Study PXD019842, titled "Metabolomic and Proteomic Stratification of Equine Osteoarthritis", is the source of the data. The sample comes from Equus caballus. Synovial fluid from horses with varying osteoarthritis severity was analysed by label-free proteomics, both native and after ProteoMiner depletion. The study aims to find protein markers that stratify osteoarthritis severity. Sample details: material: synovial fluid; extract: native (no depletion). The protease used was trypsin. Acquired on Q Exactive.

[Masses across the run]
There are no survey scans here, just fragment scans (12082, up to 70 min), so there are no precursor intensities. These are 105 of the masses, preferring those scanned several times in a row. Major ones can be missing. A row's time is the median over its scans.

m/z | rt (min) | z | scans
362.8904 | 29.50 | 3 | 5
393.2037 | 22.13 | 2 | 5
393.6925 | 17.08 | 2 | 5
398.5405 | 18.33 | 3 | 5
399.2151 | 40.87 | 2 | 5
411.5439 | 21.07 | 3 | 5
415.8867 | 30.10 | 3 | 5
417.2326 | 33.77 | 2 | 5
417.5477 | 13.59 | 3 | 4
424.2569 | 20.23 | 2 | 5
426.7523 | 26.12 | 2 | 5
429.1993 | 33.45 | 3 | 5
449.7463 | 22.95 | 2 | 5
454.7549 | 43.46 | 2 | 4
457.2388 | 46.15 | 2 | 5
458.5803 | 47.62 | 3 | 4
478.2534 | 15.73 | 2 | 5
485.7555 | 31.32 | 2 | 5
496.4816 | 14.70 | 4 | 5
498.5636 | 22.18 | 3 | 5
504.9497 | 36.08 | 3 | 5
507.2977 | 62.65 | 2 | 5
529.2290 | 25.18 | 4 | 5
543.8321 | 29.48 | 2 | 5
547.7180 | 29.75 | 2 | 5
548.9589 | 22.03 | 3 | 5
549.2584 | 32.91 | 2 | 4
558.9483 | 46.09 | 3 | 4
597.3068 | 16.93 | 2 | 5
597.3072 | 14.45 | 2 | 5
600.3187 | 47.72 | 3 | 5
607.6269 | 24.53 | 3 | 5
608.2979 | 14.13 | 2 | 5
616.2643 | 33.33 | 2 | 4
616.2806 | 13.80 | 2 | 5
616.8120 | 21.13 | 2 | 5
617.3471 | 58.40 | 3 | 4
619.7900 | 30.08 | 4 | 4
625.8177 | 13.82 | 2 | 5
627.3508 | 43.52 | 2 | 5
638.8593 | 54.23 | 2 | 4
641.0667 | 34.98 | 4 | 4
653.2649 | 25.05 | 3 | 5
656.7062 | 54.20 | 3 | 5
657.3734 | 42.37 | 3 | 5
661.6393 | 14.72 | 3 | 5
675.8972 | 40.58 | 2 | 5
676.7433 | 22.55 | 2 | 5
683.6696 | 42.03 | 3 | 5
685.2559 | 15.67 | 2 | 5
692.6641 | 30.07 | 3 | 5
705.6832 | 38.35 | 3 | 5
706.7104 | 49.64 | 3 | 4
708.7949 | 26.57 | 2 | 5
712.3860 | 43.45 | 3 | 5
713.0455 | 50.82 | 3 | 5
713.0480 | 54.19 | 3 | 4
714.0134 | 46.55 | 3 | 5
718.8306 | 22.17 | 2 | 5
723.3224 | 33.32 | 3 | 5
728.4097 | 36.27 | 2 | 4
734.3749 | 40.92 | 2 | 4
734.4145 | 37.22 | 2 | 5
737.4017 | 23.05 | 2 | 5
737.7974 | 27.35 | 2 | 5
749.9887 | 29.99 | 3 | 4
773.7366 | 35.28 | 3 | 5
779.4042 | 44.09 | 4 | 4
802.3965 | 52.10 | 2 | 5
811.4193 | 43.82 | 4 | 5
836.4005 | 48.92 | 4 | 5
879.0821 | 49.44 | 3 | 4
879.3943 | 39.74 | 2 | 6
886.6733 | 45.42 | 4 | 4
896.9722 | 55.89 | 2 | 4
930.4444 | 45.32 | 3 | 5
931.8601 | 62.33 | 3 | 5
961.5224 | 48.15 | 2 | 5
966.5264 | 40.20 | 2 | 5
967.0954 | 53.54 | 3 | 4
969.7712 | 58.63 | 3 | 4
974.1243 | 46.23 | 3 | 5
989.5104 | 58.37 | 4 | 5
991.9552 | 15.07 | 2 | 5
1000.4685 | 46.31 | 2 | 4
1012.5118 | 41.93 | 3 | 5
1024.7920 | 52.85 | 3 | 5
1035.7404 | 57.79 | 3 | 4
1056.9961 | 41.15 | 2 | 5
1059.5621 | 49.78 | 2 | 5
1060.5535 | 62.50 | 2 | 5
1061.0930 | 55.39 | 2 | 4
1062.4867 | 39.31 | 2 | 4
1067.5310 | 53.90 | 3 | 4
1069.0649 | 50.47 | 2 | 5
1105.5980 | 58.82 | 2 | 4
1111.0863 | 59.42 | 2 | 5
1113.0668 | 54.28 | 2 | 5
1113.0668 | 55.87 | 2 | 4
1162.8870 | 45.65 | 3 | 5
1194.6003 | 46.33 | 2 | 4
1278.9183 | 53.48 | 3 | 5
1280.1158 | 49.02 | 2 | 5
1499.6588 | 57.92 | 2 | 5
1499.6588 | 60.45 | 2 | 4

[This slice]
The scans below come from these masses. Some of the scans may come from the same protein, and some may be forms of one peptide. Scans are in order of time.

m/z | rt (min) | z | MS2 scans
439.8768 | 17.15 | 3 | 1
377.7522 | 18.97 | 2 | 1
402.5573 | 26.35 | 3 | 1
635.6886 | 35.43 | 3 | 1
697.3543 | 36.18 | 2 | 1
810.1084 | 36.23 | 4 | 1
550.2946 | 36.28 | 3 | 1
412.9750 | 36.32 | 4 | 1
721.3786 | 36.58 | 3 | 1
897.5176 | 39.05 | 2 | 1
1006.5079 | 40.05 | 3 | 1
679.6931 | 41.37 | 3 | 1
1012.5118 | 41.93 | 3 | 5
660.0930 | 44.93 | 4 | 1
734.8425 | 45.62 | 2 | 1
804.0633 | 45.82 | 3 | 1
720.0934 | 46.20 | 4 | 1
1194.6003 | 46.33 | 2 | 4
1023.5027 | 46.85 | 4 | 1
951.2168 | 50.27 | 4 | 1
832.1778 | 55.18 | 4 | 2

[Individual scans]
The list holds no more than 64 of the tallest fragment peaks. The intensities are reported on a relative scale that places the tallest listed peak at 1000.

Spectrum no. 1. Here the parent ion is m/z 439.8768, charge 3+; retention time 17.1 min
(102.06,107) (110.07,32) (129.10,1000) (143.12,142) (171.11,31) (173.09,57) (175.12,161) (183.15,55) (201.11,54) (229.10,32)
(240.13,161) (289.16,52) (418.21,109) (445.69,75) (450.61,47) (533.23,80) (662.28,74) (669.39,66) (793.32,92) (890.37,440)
Fragment ions: {"y7": 890.37, "y1": 175.12, "a2": 143.12, "y3": 418.21, "imm. E": 102.06, "y6": 793.32, "y4": 533.23, "y7++": 445.69, "y5": 662.28, "internal-PM-CO": 201.11, "y2": 289.16, "internal-PM": 229.10, "b2": 171.11}
Top hit: VAEKPMEN[+0.9840]ENR
Match probability: 98%

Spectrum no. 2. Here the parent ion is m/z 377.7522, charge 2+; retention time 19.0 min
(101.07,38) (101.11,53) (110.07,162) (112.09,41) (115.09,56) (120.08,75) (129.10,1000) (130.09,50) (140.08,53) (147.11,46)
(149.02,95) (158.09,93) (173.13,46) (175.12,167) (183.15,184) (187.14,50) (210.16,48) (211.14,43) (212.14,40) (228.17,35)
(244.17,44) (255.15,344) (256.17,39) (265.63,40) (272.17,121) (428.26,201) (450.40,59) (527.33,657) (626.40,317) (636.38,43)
Fragment ions: {"y5": 527.33, "y2-NH3": 255.15, "y6": 626.40, "y1": 175.12, "y2": 272.17, "y1-NH3": 158.09, "a1": 101.11, "b2-H2O": 210.16, "b2-NH3": 211.14, "imm. R-NH3": 112.09, "internal-AAL": 256.17, "b2": 228.17}
Top hit: KVAALPR
Match probability: 98%

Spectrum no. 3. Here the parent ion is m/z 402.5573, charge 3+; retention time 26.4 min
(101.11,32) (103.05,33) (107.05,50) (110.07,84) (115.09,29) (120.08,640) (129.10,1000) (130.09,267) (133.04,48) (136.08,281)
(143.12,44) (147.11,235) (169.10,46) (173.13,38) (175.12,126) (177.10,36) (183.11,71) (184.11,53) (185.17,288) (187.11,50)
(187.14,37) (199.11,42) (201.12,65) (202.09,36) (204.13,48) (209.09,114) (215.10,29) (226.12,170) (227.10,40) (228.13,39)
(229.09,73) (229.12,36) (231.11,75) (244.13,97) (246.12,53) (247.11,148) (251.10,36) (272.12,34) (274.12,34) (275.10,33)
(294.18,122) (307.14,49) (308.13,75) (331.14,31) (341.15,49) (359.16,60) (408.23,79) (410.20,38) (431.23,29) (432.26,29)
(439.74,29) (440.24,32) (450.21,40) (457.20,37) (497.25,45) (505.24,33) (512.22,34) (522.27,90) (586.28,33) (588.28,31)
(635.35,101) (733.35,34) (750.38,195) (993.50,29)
Fragment ions: {"y1-H2O": 129.10, "imm. F": 120.08, "a2": 185.17, "y1-NH3": 130.09, "y1": 147.11, "y6": 750.38, "y2": 294.18, "y5": 635.35, "y4": 522.27, "y3": 408.23, "internal-DKD": 359.16, "y8++": 497.25, "internal-DLNN": 457.20, "y6-NH3": 733.35, "y4-NH3": 505.24, "y7++ M+1": 440.24, "imm. K": 101.11, "y7-NH3++": 431.23, "y7++": 439.74, "y8": 993.50}
Top hit: LVDKDLNNFK
Match probability: 99%

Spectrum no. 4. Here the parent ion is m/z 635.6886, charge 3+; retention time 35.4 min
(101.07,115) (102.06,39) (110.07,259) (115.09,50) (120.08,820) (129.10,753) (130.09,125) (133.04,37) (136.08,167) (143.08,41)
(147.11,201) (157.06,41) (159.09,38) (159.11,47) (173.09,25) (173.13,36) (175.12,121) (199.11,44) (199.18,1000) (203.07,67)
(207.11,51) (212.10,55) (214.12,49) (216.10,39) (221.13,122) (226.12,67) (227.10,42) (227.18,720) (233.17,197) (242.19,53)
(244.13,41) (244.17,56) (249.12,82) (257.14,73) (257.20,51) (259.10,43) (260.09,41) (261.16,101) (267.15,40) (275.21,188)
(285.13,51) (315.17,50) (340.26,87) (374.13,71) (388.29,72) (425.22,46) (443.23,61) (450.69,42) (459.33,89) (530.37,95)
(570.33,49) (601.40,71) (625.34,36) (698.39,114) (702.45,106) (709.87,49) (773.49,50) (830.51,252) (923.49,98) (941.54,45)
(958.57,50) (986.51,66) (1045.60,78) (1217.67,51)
Fragment ions: {"a2": 199.18, "imm. F": 120.08, "y1-H2O": 129.10, "b2": 227.18, "y9": 830.51, "y1": 147.11, "internal-LF-CO": 233.17, "y2": 275.21, "y1-NH3": 130.09, "imm. Q": 101.07, "y7": 702.45, "internal-LF": 261.16, "y5": 530.37, "y4": 459.33, "b3": 340.26, "y11": 1045.60, "y3": 388.29, "y6": 601.40, "internal-SDGN": 374.13, "internal-SD": 203.07, "internal-ATA-H2O": 226.12, "internal-IK": 242.19, "y2-H2O": 257.20, "internal-ATAA": 315.17, "internal-AA-CO": 115.09, "y10": 958.57, "y8": 773.49, "internal-AAA": 214.12, "y15++": 709.87, "y10-NH3": 941.54, "internal-GNS": 259.10, "internal-AA": 143.08, "internal-ATA": 244.13, "internal-SDG": 260.09, "internal-SQ": 216.10, "internal-AT": 173.09}
Top hit: LLLFSDGNSQGATAAAIKK
Match probability: 99%

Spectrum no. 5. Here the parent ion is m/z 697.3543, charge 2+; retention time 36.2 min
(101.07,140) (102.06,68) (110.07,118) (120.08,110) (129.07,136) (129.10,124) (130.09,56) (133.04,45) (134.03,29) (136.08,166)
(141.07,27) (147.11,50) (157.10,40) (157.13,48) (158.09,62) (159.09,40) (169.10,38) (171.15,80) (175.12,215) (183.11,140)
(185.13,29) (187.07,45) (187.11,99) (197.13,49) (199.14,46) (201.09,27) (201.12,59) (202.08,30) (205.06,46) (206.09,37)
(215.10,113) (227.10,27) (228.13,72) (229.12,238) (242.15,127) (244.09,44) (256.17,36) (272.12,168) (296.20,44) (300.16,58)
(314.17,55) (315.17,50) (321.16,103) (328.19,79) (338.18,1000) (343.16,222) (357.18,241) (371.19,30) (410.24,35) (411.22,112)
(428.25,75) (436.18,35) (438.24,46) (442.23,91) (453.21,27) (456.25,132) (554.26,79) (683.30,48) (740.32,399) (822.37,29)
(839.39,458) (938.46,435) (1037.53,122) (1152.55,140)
Fragment ions: {"y2": 338.18, "y7": 839.39, "y8": 938.46, "y6": 740.32, "b4": 357.18, "internal-ID": 229.12, "y1": 175.12, "imm. Y": 136.08, "a2": 101.07, "y10": 1152.55, "b2": 129.07, "b5": 456.25, "b3": 242.15, "internal-VG-CO": 129.10, "y9": 1037.53, "internal-DV": 215.10, "y2-NH3": 321.16, "internal-DV-CO": 187.11, "internal-VV-CO": 171.15, "internal-IDV": 328.19, "y4": 554.26, "a5": 428.25, "imm. E": 102.06, "y1-NH3": 158.09, "internal-ID-CO": 201.12, "internal-AID": 300.16, "internal-DVV": 314.17, "y5": 683.30, "internal-AI-CO": 157.13, "b5-H2O": 438.24, "internal-VV": 199.14, "internal-GE": 187.07, "internal-VG": 157.10, "internal-VVG": 256.17, "y3-NH3": 436.18, "y7-NH3": 822.37, "internal-AI": 185.13, "y3": 453.21}
Top hit: GAIDVVVGETDYR
Match probability: 99%

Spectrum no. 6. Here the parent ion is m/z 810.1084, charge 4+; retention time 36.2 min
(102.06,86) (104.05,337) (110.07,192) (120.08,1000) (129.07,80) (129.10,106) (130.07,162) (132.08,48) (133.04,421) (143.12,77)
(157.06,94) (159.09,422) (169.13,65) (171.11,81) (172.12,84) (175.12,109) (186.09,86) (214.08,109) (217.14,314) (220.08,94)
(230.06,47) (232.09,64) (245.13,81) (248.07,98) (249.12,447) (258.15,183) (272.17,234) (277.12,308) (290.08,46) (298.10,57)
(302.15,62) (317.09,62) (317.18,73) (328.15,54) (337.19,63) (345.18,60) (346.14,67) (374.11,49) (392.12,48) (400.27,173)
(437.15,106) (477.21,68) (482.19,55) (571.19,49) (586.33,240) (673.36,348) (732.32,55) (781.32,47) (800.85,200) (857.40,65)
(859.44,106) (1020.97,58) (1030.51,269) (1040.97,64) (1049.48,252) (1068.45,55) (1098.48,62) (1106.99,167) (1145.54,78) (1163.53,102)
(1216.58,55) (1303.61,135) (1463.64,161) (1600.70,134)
Fragment ions: {"imm. F": 120.08, "a2": 249.12, "imm. W": 159.09, "imm. C(cam)": 133.04, "y6": 673.36, "imm. M": 104.05, "internal-LM-CO": 217.14, "b2": 277.12, "y9": 1030.51, "y19++": 1049.48, "y5": 586.33, "y2": 272.17, "y14++": 800.85, "imm. H": 110.07, "internal-EK": 258.15, "y3": 400.27, "y20++": 1106.99, "y13": 1463.64, "y12": 1303.61, "y14": 1600.70, "internal-SSG-H2O": 214.08, "y1": 175.12, "b3": 437.15, "y7": 859.44, "y21++": 1163.53, "internal-C[+57.0215]S": 248.07, "internal-C[+57.0215]S-CO": 220.08, "imm. E": 102.06, "internal-LM": 245.13, "internal-GL": 171.11, "y10": 1145.54, "internal-GL-CO": 143.12, "y15++": 857.40, "internal-SSG": 232.09, "y19-NH3++": 1040.97, "y6++": 337.19, "internal-GLM": 302.15, "y20-NH3++": 1098.48, "internal-SSGL": 345.18, "y18++": 1020.97, "internal-HC[+57.0215]": 298.10, "y11": 1216.58, "y13++": 732.32, "internal-PTE": 328.15, "internal-C[+57.0215]SSG": 392.12, "internal-C[+57.0215]S-H2O": 230.06, "b7": 781.32, "internal-EC[+57.0215]": 290.08}
Top hit: FEC[+57.0215]SSGLMLDGPTEIHC[+57.0215]SADGNWSGEKPR
Match probability: 99%

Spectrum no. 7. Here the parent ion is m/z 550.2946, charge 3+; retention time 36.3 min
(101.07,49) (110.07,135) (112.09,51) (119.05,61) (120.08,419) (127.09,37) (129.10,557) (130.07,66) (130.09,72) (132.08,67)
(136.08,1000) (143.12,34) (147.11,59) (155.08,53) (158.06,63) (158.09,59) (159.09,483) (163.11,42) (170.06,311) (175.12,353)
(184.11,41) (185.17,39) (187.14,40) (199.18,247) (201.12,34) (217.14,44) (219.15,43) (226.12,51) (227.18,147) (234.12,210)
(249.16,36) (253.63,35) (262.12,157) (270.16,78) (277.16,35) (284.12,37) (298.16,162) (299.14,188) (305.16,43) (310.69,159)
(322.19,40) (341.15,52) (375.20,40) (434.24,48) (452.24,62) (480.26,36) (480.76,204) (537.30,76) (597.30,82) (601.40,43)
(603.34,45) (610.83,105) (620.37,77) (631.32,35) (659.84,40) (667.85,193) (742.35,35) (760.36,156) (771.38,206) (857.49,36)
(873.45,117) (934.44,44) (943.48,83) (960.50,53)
Fragment ions: {"imm. W": 159.09, "imm. F": 120.08, "y1": 175.12, "y9++": 480.76, "y12++": 667.85, "b2-NH3": 298.16, "y5++": 310.69, "y11++": 610.83, "y9-NH3": 943.48, "y5": 620.37, "y10++": 537.30, "y8++": 452.24, "b2++": 158.09, "y9": 960.50, "internal-GPAD": 341.15, "imm. R-NH3": 112.09, "internal-GPA": 226.12, "y5-NH3": 603.34, "internal-NFI": 375.20, "b12++": 659.84, "internal-PAD": 284.12}
Top hit: WKNFIGPADAAFRR
Match probability: 90%
Probably co-isolated: LLIYYATSR, charge 2, m/z 550.31; its peaks: b2 227.18, y4 434.24, y5 597.30, y6 760.36, y7 873.45

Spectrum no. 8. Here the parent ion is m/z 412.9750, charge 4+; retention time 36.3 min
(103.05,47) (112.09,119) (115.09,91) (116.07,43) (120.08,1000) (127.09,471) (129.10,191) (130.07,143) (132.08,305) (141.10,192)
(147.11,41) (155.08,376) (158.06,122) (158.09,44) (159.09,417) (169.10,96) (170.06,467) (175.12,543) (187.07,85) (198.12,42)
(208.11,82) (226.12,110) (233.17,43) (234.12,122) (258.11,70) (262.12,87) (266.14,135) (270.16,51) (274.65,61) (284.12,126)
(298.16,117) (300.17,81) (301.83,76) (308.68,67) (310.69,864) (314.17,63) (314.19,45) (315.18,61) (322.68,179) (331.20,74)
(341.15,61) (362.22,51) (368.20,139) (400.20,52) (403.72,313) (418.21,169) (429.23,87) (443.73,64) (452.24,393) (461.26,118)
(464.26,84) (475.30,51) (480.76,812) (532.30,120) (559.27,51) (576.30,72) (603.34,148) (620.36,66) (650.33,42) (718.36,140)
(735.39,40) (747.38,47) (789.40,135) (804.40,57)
The same neutral mass as scan 7, in a different charge state and at about the same time. Shared peaks include scan 7's b2++, y1, y5, y5++, y8++ and y9++.
Fragment ions: {"imm. F": 120.08, "y5++": 310.69, "y9++": 480.76, "y1": 175.12, "internal-GP-CO": 127.09, "imm. W": 159.09, "y8++": 452.24, "internal-GP": 155.08, "y7++": 403.72, "internal-PA-CO": 141.10, "y5-NH3": 603.34, "y6-NH3": 718.36, "y6++": 368.20, "y7-NH3": 789.40, "internal-PAD": 284.12, "internal-NF-CO": 234.12, "y4-NH3": 532.30, "imm. R-NH3": 112.09, "y3-NH3": 461.26, "b2-NH3": 298.16, "internal-GPA": 226.12, "internal-PA": 169.10, "b3": 429.23, "internal-NF": 262.12, "internal-AD": 187.07, "y8+++": 301.83, "b4": 576.30, "internal-ADA": 258.11, "y5": 620.36, "y8-NH3++": 443.73, "internal-GPAD": 341.15, "b2": 315.18, "b4-NH3": 559.27, "y2-NH3": 314.19, "b2++": 158.09, "y6": 735.39}
Top hit: WKNFIGPADAAFRR
Match probability: 99%

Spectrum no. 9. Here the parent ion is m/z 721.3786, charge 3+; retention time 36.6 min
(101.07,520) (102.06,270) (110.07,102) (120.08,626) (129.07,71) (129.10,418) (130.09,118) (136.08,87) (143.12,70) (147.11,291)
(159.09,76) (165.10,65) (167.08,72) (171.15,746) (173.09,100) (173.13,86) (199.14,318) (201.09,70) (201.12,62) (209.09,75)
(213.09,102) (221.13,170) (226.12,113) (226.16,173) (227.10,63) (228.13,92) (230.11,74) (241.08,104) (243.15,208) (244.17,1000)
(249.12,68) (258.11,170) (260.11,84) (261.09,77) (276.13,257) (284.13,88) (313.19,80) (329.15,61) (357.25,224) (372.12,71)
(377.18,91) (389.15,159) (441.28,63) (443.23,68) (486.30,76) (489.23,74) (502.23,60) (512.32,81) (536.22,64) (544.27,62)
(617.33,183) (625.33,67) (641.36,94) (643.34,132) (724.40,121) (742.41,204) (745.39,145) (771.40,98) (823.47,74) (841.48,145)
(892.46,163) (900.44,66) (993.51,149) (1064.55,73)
Fragment ions: {"y2": 244.17, "a2": 171.15, "imm. F": 120.08, "imm. Q": 101.07, "y1-H2O": 129.10, "b2": 199.14, "y1": 147.11, "imm. E": 102.06, "internal-FQ": 276.13, "y3": 357.25, "internal-NK": 243.15, "b7": 742.41, "y5": 617.33, "y2-H2O": 226.16, "internal-TF-CO": 221.13, "internal-QE": 258.11, "y7": 892.46, "internal-QME": 389.15, "y8": 993.51, "y6": 745.39, "b8": 841.48, "b7-H2O": 724.40, "y1-NH3": 130.09, "internal-AT": 173.09, "b6": 641.36, "internal-VQ": 228.13, "internal-TFQ": 377.18, "internal-TV-CO": 173.13, "internal-QM": 260.11, "b5": 512.32, "b3": 313.19, "internal-ME": 261.09, "y4": 486.30, "internal-QE-CO": 230.11, "b8-H2O": 823.47, "y9": 1064.55, "internal-AE": 201.09, "internal-NKAE": 443.23, "internal-TF": 249.12, "internal-FQME": 536.22, "b4": 441.28, "internal-TV": 201.12, "internal-QEA": 329.15, "internal-QMEL": 502.23}
Top hit: VVNKAETVQEATFQMELPK
Match probability: 99%

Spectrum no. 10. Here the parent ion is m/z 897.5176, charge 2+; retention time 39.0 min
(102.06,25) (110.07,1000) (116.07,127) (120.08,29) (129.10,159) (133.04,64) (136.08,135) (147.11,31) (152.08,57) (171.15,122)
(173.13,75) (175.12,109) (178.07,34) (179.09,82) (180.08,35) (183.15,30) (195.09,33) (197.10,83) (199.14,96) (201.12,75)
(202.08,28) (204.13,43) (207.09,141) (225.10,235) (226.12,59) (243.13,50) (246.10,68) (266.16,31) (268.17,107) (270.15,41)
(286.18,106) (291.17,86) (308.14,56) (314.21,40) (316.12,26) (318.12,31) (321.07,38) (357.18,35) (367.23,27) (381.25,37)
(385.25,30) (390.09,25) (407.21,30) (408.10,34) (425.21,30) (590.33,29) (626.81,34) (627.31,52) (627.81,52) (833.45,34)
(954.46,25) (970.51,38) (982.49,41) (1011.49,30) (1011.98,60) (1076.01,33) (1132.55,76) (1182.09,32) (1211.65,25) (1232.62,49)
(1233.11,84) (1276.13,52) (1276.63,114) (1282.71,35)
Fragment ions: {"imm. H": 110.07, "y1-H2O": 129.10, "a2": 171.15, "b3-H2O": 268.17, "b3": 286.18, "b2": 199.14, "y3": 291.17, "y2": 204.13, "internal-SIL": 314.21, "y8": 970.51, "b4-H2O": 381.25, "y7": 833.45, "y1": 147.11, "internal-SILA": 385.25, "y5": 590.33, "y10": 1211.65}
Top hit: VVSILAIQHKDWLSGK
Match probability: 99%

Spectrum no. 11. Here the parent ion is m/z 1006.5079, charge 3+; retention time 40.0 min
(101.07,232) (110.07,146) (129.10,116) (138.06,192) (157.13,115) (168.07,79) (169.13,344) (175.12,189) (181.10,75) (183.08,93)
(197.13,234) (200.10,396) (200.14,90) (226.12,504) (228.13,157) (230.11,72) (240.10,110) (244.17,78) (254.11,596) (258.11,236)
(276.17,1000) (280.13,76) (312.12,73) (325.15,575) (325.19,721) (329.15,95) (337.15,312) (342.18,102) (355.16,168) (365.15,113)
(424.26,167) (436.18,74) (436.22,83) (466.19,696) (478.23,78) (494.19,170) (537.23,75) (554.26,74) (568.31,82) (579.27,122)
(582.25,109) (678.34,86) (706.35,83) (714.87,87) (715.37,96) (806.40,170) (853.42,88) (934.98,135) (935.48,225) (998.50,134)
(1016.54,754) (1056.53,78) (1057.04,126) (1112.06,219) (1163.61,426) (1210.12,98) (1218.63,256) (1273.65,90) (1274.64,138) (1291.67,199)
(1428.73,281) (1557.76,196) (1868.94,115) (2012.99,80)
Fragment ions: {"y2": 276.17, "y10": 1016.54, "internal-PVQ": 325.19, "b3": 254.11, "b4": 325.15, "a3": 226.12, "y11": 1163.61, "internal-AQ": 200.10, "internal-PV-CO": 169.13, "internal-QEP-H2O": 337.15, "y13": 1428.73, "y23++": 1218.63, "internal-QE": 258.11, "internal-PV": 197.13, "imm. Q": 101.07, "y17++ M+1": 935.48, "y21-NH3++": 1112.06, "y12": 1291.67, "y14": 1557.76, "y1": 175.12, "y8": 806.40, "internal-QEP": 355.16, "internal-PVQV": 424.26, "internal-VQ": 228.13, "imm. H": 110.07, "y12-NH3": 1274.64, "y17++": 934.98, "y19-NH3++": 998.50, "y20++ M+1": 1057.04, "y5": 579.27, "y17": 1868.94, "internal-QE-H2O": 240.10, "b6": 582.25, "y23-NH3++": 1210.12, "y13++ M+1": 715.37, "internal-AQE": 329.15, "y12-H2O": 1273.65, "internal-VQ-CO": 200.14, "y13++": 714.87, "y6": 678.34, "y13-NH3++": 706.35, "internal-PVQVGS": 568.31, "y20++": 1056.53, "y4": 478.23, "b5-NH3": 436.18, "a6": 554.26, "internal-QE-CO": 230.11}
Top hit: D[-18.0106]GVAQEPVQVGSPTIEHQFPLGAVTSDTR
Match probability: 85%

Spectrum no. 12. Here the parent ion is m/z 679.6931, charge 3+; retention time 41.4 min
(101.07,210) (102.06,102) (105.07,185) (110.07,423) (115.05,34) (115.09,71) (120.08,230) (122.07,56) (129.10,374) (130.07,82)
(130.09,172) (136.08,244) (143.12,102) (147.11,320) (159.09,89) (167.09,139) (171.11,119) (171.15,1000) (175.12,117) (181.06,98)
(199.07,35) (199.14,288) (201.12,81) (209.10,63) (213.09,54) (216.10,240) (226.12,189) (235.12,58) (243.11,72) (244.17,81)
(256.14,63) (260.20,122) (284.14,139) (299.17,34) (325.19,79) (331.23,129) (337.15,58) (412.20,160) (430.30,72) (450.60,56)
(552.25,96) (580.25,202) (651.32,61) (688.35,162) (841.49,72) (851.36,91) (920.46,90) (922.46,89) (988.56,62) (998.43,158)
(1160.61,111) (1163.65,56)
Fragment ions: {"a2": 171.15, "imm. H": 110.07, "y1-H2O": 129.10, "y1": 147.11, "b2": 199.14, "imm. F": 120.08, "imm. Q": 101.07, "y1-NH3": 130.09, "internal-PWQ": 412.20, "internal-PW": 284.14, "y3": 331.23, "y2": 260.20, "internal-VA": 171.11, "y10": 1160.61, "internal-VA-CO": 143.12, "imm. E": 102.06, "imm. W": 159.09, "internal-GGQ": 243.11, "y7": 841.49, "y4": 430.30, "internal-PW-CO": 256.14, "internal-AH": 209.10, "y8": 988.56, "internal-QVA": 299.17, "internal-GG": 115.05}
Top hit: VVGGQEAHVGDFPWQVAIK
Match probability: 90%

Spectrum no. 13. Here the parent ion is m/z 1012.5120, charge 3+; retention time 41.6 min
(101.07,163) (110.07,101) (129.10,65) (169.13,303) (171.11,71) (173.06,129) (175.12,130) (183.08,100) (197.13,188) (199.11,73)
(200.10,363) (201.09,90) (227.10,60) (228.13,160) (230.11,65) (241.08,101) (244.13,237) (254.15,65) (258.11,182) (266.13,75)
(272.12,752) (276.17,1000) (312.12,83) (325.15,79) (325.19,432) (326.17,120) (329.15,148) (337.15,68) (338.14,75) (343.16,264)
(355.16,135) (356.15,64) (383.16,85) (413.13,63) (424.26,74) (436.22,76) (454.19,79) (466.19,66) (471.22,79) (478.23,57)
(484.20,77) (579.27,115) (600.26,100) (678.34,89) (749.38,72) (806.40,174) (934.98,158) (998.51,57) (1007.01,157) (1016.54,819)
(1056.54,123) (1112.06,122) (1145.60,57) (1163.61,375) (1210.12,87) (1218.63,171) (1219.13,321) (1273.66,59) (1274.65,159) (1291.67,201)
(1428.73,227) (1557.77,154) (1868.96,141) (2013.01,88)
Against scan 11, this peptide measures about 18.01 Da heavier. Shared peaks include scan 11's y11, y12, y13, y14, y17, y17++, y20++ and y23++. Shifted by that mass: that scan's b3 to 272.12, b4 to 343.16, b6 to 600.26.
Fragment ions: {"y2": 276.17, "y10": 1016.54, "b3": 272.12, "internal-PVQ": 325.19, "y11": 1163.61, "internal-AQ": 200.10, "y23++ M+1": 1219.13, "internal-PV-CO": 169.13, "b4": 343.16, "a3": 244.13, "y13": 1428.73, "y12": 1291.67, "internal-PV": 197.13, "internal-QE": 258.11, "y8": 806.40, "y23++": 1218.63, "imm. Q": 101.07, "internal-VQ": 228.13, "y12-NH3": 1274.65, "y17++": 934.98, "y19++": 1007.01, "y14": 1557.77, "internal-AQE": 329.15, "y17": 1868.96, "internal-QEP": 355.16, "y1": 175.12, "b2": 173.06, "y20++": 1056.54, "y21-NH3++": 1112.06, "internal-EPV": 326.17, "y5": 579.27, "imm. H": 110.07, "b6": 600.26, "y6": 678.34, "y19": 2013.01, "y23-NH3++": 1210.12, "b5": 471.22, "b5-NH3": 454.19, "b4-H2O": 325.15, "internal-HQ": 266.13, "internal-PVQV": 424.26, "internal-PT": 199.11, "y7": 749.38, "internal-VA": 171.11, "internal-QEP-H2O": 337.15, "internal-QE-CO": 230.11, "internal-EP": 227.10, "y12-H2O": 1273.66, "y11-H2O": 1145.60, "y4": 478.23}
Top hit: DGVAQEPVQVGSPTIEHQFPLGAVTSDTR
Match probability: 99%

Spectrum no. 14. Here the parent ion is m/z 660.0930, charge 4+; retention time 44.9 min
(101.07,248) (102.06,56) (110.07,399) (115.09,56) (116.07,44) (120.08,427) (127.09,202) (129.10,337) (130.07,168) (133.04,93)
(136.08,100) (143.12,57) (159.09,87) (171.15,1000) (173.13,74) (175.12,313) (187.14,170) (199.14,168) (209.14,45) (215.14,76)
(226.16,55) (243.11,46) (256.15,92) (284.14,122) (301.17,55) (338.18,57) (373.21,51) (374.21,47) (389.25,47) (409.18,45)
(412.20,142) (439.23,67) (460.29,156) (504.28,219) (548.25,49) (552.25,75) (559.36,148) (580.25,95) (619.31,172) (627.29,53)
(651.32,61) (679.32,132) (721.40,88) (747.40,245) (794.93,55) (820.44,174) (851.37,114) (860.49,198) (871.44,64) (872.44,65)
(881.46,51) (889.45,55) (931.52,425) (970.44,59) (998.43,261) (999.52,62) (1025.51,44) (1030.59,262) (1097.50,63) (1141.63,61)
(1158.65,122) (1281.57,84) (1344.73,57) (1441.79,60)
Against scan 12, this peptide measures about 600.29 Da heavier. Shared peaks include that scan's b2. Shifted by that mass: scan 12's y1 to 747.40 (y6 here), y2 to 860.49 (y7 here), y3 to 931.52 (y8 here), y4 to 1030.59 (y9 here), y7 to 1441.79 (y12 here).
Fragment ions: {"a2": 171.15, "imm. F": 120.08, "y8": 931.52, "imm. H": 110.07, "y1": 175.12, "y9": 1030.59, "imm. Q": 101.07, "y6": 747.40, "y4": 504.28, "y7": 860.49, "y5": 619.31, "b2": 199.14, "internal-PWQ": 412.20, "internal-PW": 284.14, "y10": 1158.65, "internal-PW-CO": 256.15, "y12++": 721.40, "imm. W": 159.09, "b9++": 439.23, "y15-NH3++": 872.44, "y10-NH3": 1141.63, "y12": 1441.79, "y11": 1344.73, "imm. E": 102.06, "y13++": 794.93, "y6++": 374.21, "internal-GGQ": 243.11, "internal-HVGD": 409.18}
Top hit: VVGGQEAHVGDFPWQVAIKDVTER
Match probability: 99%

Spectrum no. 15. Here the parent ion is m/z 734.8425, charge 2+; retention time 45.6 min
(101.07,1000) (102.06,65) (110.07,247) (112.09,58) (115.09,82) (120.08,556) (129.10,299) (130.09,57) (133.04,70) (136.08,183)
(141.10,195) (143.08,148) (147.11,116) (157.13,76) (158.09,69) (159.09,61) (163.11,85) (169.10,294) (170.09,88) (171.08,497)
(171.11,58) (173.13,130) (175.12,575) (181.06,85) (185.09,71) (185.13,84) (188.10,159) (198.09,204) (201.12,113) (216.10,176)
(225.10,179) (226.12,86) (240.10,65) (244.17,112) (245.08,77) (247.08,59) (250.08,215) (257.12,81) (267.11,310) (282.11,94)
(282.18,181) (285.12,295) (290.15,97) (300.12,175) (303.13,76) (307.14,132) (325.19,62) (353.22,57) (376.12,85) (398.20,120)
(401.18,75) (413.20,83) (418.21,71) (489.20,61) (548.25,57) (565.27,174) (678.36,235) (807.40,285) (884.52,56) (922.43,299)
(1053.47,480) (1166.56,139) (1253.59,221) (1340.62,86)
Fragment ions: {"a1": 101.07, "y1": 175.12, "imm. F": 120.08, "y8": 1053.47, "y7": 922.43, "b3-H2O": 285.12, "y6": 807.40, "y5": 678.36, "y10": 1253.59, "b2-H2O": 198.09, "b2": 216.10, "y4": 565.27, "a2": 188.10, "y9": 1166.56, "internal-SI-CO": 173.13, "b4-H2O": 398.20, "internal-SI": 201.12, "y2": 290.15, "y11": 1340.62, "internal-MDE": 376.12, "internal-DE": 245.08, "b3": 303.13, "y3-NH3": 401.18, "y3": 418.21, "y1-NH3": 158.09, "imm. E": 102.06, "internal-IMDE": 489.20, "internal-MD": 247.08, "imm. R-NH3": 112.09, "y4-NH3": 548.25}
Top hit: [+57.0215]-ASSIMDELFQDR
Match probability: 85%

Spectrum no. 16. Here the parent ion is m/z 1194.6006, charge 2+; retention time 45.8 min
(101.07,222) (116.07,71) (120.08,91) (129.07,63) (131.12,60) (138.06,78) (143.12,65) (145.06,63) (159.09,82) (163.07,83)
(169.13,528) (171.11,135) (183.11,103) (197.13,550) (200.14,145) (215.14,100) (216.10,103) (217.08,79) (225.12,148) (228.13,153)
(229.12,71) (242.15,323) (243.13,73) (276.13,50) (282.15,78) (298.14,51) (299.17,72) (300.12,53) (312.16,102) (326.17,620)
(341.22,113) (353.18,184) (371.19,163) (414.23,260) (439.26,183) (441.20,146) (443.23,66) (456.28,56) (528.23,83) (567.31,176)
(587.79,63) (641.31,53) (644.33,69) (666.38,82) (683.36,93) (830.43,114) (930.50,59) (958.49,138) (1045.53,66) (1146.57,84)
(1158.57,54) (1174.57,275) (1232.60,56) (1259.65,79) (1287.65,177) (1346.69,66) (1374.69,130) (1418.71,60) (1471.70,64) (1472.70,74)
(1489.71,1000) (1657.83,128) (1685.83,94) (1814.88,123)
Fragment ions: {"b13": 1489.71, "internal-PVE": 326.17, "b10": 1174.57, "b3": 414.23, "imm. Q": 101.07, "internal-ELQ-H2O": 353.18, "internal-PVEL": 439.26, "b11": 1287.65, "internal-PVELQ": 567.31, "internal-ELQ": 371.19, "internal-VAG": 228.13, "internal-DPVE": 441.20, "b8": 958.49, "b12": 1374.69, "a15": 1657.83, "b16": 1814.88, "b7": 830.43, "internal-LQV": 341.22, "y3-H2O": 216.10, "internal-DPV": 312.16, "b15": 1685.83, "b6": 683.36, "imm. F": 120.08, "a10": 1146.57, "y2": 163.07, "internal-PVELQV": 666.38, "imm. W": 159.09, "a11": 1259.65, "b13-NH3": 1472.70, "internal-QVA": 299.17, "b11++": 644.33, "y5-H2O": 443.23, "a12": 1346.69, "b9": 1045.53, "b13-H2O": 1471.70, "y2-H2O": 145.06, "a8": 930.50, "internal-SDP": 300.12}
Top hit: AWRPTAFQSELSDPVELQVAGS
Match probability: 99%

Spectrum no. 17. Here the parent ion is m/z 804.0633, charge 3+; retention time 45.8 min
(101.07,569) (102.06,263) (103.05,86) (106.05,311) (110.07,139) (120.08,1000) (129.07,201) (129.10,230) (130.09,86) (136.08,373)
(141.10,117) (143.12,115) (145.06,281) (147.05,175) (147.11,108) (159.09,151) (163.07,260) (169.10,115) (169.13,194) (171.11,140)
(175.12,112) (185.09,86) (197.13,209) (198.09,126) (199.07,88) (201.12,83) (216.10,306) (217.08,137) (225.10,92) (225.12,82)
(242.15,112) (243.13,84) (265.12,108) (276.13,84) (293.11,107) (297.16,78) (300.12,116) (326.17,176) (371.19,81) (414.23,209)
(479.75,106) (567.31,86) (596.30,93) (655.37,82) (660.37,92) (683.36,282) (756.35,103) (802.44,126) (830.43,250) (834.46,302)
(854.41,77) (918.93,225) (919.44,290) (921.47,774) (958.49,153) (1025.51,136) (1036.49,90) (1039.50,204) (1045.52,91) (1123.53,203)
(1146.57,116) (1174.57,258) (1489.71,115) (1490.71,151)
Relative to scan 16, this peptide measures about 21.98 Da heavier. Recurring here: scan 16's b3, b6, b7, b8, b9, b10 and y2.
Fragment ions: {"imm. F": 120.08, "imm. Q": 101.07, "y1": 106.05, "y3-H2O": 216.10, "b16++ M+1": 919.44, "b6": 683.36, "y2-H2O": 145.06, "imm. E": 102.06, "y2": 163.07, "b10": 1174.57, "b7": 830.43, "b16++": 918.93, "b3": 414.23, "b18++": 1039.50, "y11": 1123.53, "internal-PVE": 326.17, "b8": 958.49, "imm. W": 159.09, "y8": 802.44, "a10": 1146.57, "b8++": 479.75, "b13++": 756.35, "b9": 1045.52, "y10": 1036.49, "internal-PVELQ": 567.31, "a6": 655.37, "internal-ELQ": 371.19, "b15++": 854.41}
Top hit: AWRPTAFQSELSDPVELQVAGS with a sodium ion in place of a proton (+21.982 Da); the site is not settled
Match probability: 90%

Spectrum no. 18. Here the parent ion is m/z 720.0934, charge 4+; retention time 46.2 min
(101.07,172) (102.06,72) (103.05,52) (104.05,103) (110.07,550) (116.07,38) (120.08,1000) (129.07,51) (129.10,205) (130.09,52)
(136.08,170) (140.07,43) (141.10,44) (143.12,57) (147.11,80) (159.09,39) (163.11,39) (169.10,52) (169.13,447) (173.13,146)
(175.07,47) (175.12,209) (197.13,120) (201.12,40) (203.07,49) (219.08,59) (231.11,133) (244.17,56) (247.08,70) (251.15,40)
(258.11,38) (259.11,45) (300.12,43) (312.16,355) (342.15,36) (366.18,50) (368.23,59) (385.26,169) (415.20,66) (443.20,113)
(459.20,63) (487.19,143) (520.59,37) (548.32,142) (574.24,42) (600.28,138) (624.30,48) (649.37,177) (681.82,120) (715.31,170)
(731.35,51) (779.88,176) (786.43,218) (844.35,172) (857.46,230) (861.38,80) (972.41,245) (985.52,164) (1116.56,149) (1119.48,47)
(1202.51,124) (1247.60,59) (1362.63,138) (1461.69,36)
Fragment ions: {"imm. F": 120.08, "imm. H": 110.07, "internal-VP-CO": 169.13, "internal-PVD": 312.16, "b8": 972.41, "y7": 857.46, "y6": 786.43, "y1": 175.12, "y5": 649.37, "y13++": 779.88, "imm. Q": 101.07, "b7": 844.35, "b6": 715.31, "imm. Y": 136.08, "y3": 385.26, "y8": 985.52, "y9": 1116.56, "internal-TV-CO": 173.13, "b4": 487.19, "y4": 548.32, "b5": 600.28, "y11": 1362.63, "b10-H2O": 1202.51, "internal-VP": 197.13, "y11++": 681.82, "internal-PVDM": 443.20, "imm. M": 104.05, "imm. E": 102.06, "internal-DM": 247.08, "a4": 459.20, "y10": 1247.60, "internal-DM-CO": 219.08, "y3-NH3": 368.23, "y12++": 731.35, "internal-HLD": 366.18, "b2": 203.07, "y10++": 624.30, "a2": 175.07, "b9": 1119.48, "internal-PVDMM": 574.24, "internal-TV": 201.12, "internal-HL": 251.15, "internal-EQ": 258.11, "y12": 1461.69}
Top hit: DSFHLDEQFTVPVDMMQAHTYPLR
Match probability: 99%

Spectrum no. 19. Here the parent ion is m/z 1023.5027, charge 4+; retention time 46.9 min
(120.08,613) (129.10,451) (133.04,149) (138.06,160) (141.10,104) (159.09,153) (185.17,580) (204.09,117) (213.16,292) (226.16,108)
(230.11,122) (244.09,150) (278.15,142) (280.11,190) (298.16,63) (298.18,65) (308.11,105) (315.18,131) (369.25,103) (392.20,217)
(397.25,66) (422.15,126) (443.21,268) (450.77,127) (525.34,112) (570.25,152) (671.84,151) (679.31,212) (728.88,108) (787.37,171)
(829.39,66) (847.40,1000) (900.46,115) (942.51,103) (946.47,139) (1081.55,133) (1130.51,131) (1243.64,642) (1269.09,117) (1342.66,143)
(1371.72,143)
Fragment ions: {"y8": 847.40, "y12": 1243.64, "imm. F": 120.08, "a2": 185.17, "y1-H2O": 129.10, "b2": 213.16, "b4": 443.21, "y3": 392.20, "y6": 679.31, "internal-C[+57.0215]F-CO": 280.11, "imm. W": 159.09, "internal-PASAEN": 570.25, "b12++": 671.84, "internal-DQ": 244.09, "imm. C(cam)": 133.04, "b12": 1342.66, "y13": 1371.72, "y2": 278.15, "y9": 946.47, "b10": 1081.55, "internal-WK": 315.18, "internal-C[+57.0215]FN": 422.15, "internal-TQ": 230.11, "y22++": 1269.09, "internal-PK": 226.16, "internal-C[+57.0215]F": 308.11, "internal-PSLV": 397.25, "y8-H2O": 829.39, "internal-PSL": 298.18}
Top hit: IVDDLGPKDQFNLVC[+57.0215]FNEEATQWKPSLVPASAENMK
Match probability: 90%

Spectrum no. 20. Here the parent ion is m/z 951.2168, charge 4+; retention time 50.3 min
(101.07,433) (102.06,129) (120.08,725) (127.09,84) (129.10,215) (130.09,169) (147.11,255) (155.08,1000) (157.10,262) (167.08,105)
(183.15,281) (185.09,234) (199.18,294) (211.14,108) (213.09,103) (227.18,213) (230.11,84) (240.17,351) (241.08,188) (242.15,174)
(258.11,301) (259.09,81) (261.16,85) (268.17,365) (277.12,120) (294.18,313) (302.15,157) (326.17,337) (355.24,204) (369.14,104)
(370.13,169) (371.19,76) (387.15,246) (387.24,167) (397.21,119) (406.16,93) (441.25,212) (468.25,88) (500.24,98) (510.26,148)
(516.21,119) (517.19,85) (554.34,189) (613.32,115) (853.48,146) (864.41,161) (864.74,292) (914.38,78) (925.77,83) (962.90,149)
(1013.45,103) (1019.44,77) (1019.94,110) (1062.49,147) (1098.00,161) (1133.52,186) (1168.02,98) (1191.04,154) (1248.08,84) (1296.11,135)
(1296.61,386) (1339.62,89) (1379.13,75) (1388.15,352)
Fragment ions: {"imm. F": 120.08, "imm. Q": 101.07, "y22++ M+1": 1296.61, "internal-PGI": 268.17, "y24++": 1388.15, "internal-PLD": 326.17, "y2": 294.18, "internal-DAA": 258.11, "a2": 199.18, "y22+++ M+1": 864.74, "y1": 147.11, "internal-QEE": 387.15, "y1-H2O": 129.10, "b2": 227.18, "y3": 441.25, "b3": 355.24, "y4": 554.34, "y19++": 1133.52, "internal-AAV": 242.15, "y1-NH3": 130.09, "y18++": 1098.00, "y22+++": 864.41, "internal-FPG": 302.15, "y20++": 1191.04, "internal-PSPLD": 510.26, "y17++": 1062.49, "y7": 853.48, "y22++": 1296.11, "imm. E": 102.06, "internal-PLDA": 397.21, "b5": 613.32, "internal-QEE-H2O": 369.14, "internal-LQEE": 500.24, "internal-EEF": 406.16, "y23++": 1339.62, "internal-PLDAA": 468.25, "y24+++": 925.77, "internal-LQE": 371.19, "y24-H2O++": 1379.13}
Top hit: LLQEEFPGIPSPLDAAVEC[+57.0215]HRGEC[+57.0215]QDEGILFFK
Match probability: 90%

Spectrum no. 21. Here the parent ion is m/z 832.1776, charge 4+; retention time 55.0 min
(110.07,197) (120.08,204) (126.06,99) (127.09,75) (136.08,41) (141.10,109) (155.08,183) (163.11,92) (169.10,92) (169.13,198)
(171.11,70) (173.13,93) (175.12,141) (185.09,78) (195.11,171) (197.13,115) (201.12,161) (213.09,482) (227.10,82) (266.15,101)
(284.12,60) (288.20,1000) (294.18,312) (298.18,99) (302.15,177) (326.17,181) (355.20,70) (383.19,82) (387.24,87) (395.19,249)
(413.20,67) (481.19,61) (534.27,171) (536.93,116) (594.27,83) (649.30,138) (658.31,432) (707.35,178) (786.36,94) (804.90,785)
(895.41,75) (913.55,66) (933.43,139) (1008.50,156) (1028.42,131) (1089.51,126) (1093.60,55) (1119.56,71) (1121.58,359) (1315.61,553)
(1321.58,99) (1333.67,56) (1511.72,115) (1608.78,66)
Fragment ions: {"y2": 288.20, "y14++": 804.90, "y11": 1315.61, "internal-PD": 213.09, "y11++": 658.31, "b10": 1121.58, "internal-PPV": 294.18, "imm. F": 120.08, "internal-PV-CO": 169.13, "imm. H": 110.07, "b2": 155.08, "internal-LPD": 326.17, "internal-PFLPDH": 707.35, "b3": 302.15, "internal-PP": 195.11, "y4": 534.27, "internal-IS": 201.12, "b9": 1008.50, "y1": 175.12, "y7": 933.43, "y5": 649.30, "y9": 1089.51, "y14+++": 536.93, "internal-PV": 197.13, "y13": 1511.72, "internal-AP-CO": 141.10, "internal-APP": 266.15, "y6": 786.36, "internal-IS-CO": 173.13, "internal-AP": 169.10, "internal-PDHML": 594.27, "internal-PE": 227.10, "internal-VPEG": 383.19, "internal-PD-CO": 185.09, "b8": 895.41, "a2": 127.09, "internal-PDIS": 413.20, "y14": 1608.78, "internal-PDHM": 481.19, "internal-PEG": 284.12, "b12": 1333.67, "a10": 1093.60}
Top hit: GPFLPDHMLLPDISLAPPVPEGVFHDMDLR
Match probability: 99%

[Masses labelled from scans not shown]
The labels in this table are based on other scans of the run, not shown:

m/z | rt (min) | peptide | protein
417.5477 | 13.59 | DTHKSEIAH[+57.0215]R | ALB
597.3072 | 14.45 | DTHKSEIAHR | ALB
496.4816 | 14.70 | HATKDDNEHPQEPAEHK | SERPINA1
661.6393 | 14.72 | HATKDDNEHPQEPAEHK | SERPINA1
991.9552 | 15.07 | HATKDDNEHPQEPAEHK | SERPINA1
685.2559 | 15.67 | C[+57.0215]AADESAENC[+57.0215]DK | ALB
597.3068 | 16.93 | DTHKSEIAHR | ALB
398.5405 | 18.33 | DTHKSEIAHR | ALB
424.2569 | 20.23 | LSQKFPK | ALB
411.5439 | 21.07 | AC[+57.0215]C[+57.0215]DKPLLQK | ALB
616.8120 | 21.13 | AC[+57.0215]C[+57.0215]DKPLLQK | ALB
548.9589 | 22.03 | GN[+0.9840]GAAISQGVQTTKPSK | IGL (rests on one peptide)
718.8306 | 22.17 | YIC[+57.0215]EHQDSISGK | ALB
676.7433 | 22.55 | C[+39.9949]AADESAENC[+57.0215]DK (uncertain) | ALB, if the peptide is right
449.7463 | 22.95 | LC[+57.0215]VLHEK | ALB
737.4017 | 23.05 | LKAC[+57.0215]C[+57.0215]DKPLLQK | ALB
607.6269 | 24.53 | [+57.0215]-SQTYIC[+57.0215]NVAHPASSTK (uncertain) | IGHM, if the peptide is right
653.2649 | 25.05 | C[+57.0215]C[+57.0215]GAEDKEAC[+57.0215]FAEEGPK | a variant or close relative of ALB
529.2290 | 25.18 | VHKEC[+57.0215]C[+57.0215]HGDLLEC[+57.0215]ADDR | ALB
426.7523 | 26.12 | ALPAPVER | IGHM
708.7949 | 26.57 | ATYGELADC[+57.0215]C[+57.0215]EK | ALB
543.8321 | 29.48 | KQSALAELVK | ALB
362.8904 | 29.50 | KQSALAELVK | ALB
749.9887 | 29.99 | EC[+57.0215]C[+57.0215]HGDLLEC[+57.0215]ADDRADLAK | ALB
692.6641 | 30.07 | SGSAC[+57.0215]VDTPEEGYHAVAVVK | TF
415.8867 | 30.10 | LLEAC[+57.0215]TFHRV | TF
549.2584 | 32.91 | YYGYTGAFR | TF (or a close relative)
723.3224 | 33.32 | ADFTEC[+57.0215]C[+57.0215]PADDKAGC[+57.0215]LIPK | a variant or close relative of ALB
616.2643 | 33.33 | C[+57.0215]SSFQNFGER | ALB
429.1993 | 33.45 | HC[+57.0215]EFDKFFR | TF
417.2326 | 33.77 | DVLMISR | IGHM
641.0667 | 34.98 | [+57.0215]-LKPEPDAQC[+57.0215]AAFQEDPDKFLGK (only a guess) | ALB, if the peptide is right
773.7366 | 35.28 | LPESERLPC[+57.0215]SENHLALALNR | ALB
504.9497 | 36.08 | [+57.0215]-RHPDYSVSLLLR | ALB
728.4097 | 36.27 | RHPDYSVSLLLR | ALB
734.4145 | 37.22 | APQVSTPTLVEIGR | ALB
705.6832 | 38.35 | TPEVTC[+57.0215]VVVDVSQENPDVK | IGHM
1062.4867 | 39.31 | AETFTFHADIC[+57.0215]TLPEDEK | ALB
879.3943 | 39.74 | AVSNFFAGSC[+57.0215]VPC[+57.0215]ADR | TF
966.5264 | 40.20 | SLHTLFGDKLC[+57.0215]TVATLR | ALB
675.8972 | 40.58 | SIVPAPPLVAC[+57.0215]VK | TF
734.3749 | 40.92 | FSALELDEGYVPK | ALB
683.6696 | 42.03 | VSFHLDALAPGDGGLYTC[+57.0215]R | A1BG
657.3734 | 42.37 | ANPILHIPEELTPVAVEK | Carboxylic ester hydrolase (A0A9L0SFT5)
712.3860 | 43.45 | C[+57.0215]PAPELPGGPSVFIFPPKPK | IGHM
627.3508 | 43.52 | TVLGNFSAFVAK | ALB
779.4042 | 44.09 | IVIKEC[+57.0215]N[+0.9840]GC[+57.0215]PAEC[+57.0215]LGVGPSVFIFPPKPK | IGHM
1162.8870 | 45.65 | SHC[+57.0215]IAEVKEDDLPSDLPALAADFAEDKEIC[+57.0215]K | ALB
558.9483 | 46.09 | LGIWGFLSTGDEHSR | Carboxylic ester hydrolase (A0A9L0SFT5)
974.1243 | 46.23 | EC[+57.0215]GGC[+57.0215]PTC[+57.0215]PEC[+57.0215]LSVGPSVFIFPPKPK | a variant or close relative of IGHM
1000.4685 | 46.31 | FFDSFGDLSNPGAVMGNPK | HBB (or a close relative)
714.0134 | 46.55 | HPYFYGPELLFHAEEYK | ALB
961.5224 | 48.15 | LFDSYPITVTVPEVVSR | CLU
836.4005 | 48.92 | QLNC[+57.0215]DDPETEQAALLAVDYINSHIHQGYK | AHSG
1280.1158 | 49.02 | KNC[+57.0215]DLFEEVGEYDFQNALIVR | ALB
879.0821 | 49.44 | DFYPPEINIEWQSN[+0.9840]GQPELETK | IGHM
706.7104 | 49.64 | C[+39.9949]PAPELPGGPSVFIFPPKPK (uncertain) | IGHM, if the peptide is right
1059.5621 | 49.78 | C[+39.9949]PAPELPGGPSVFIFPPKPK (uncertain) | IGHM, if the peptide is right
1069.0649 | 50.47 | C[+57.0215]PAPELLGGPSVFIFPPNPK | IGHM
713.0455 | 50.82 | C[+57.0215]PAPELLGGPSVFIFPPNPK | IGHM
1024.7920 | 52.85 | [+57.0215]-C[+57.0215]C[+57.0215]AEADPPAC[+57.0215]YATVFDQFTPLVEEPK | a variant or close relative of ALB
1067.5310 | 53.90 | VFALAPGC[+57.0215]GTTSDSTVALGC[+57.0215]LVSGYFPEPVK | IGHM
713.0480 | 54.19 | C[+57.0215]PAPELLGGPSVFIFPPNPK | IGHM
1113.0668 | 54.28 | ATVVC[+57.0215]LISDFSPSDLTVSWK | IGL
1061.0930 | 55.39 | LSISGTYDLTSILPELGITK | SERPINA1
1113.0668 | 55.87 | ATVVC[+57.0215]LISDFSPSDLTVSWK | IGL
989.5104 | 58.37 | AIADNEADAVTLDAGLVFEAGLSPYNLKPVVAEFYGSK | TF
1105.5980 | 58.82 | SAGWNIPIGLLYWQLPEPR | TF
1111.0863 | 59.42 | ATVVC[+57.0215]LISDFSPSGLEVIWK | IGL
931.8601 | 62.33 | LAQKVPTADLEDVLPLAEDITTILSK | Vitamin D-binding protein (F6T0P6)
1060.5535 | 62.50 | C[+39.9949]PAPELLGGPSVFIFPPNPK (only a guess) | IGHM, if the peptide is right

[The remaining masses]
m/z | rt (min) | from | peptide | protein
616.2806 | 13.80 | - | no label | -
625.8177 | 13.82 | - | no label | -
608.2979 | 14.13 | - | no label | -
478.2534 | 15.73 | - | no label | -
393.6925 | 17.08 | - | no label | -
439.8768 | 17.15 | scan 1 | VAEKPMEN[+0.9840]ENR | ITIH4
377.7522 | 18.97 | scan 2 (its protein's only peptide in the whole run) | KVAALPR | UBA5 (rests on one peptide)
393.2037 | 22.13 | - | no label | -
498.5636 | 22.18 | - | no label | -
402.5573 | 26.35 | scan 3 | LVDKDLNNFK | ITIH3
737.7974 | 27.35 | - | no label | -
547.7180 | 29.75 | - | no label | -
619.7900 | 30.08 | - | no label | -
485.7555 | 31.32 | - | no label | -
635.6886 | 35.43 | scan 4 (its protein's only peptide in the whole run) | LLLFSDGNSQGATAAAIKK | COL6A1 (rests on one peptide)
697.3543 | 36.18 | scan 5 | GAIDVVVGETDYR | C8G
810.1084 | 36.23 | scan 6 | FEC[+57.0215]SSGLMLDGPTEIHC[+57.0215]SADGNWSGEKPR | CFH
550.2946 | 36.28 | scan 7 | WKNFIGPADAAFRR | HPX
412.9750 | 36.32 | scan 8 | WKNFIGPADAAFRR | HPX
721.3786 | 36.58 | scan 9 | VVNKAETVQEATFQMELPK | ITIH4
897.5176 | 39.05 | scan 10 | VVSILAIQHKDWLSGK | IGHM
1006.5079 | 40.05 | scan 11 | D[-18.0106]GVAQEPVQVGSPTIEHQFPLGAVTSDTR | A1BG
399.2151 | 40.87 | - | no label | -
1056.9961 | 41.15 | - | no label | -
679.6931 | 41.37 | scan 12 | VVGGQEAHVGDFPWQVAIK | CFI
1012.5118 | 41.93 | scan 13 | DGVAQEPVQVGSPTIEHQFPLGAVTSDTR | A1BG
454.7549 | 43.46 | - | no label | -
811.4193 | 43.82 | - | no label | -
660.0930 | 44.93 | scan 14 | VVGGQEAHVGDFPWQVAIKDVTER | CFI
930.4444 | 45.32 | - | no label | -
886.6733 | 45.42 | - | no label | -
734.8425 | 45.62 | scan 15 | [+57.0215]-ASSIMDELFQDR | CLU
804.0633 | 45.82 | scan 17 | AWRPTAFQSELSDPVELQVAGS with a sodium ion in place of a proton (+21.982 Da); the site is not settled | A1BG
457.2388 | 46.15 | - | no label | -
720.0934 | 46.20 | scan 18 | DSFHLDEQFTVPVDMMQAHTYPLR | SERPINF2
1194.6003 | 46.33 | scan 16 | AWRPTAFQSELSDPVELQVAGS | A1BG
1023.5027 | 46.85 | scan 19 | IVDDLGPKDQFNLVC[+57.0215]FNEEATQWKPSLVPASAENMK | ITIH4
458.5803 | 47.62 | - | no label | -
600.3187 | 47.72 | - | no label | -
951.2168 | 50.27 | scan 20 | LLQEEFPGIPSPLDAAVEC[+57.0215]HRGEC[+57.0215]QDEGILFFK | HPX
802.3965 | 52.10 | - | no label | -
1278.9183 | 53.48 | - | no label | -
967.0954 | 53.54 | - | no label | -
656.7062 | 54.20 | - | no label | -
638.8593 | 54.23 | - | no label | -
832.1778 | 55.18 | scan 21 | GPFLPDHMLLPDISLAPPVPEGVFHDMDLR | ITIH4
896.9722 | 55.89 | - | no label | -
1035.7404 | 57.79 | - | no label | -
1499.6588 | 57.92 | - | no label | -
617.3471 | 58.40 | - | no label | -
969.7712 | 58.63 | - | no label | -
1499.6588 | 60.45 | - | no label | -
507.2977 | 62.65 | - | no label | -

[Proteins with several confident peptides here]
- Scans 1, 9, 19 and 21: 4 peptides of Inter-alpha-trypsin inhibitor heavy chain 4 (ITIH4, A0A3Q2H3F6). These scans cover residues 133-151, 376-411, 680-690 and 739-768 of its 984 residues.
- Scans 7, 8 and 20: 2 peptides of Hemopexin (HPX, F6X1I8). These scans cover residues 92-105 and 133-165 of its 462 residues.
- Scans 11, 13, 16 and 17: 2 peptides of Alpha-1-B glycoprotein (A1BG, F6VJR6). These scans cover residues 63-91 and 485-506 of its 506 residues.
- Scans 12 and 14: 2 peptides of Complement factor I (CFI, A0A9L0RE17). These scans cover residues 428-451 of its 671 residues.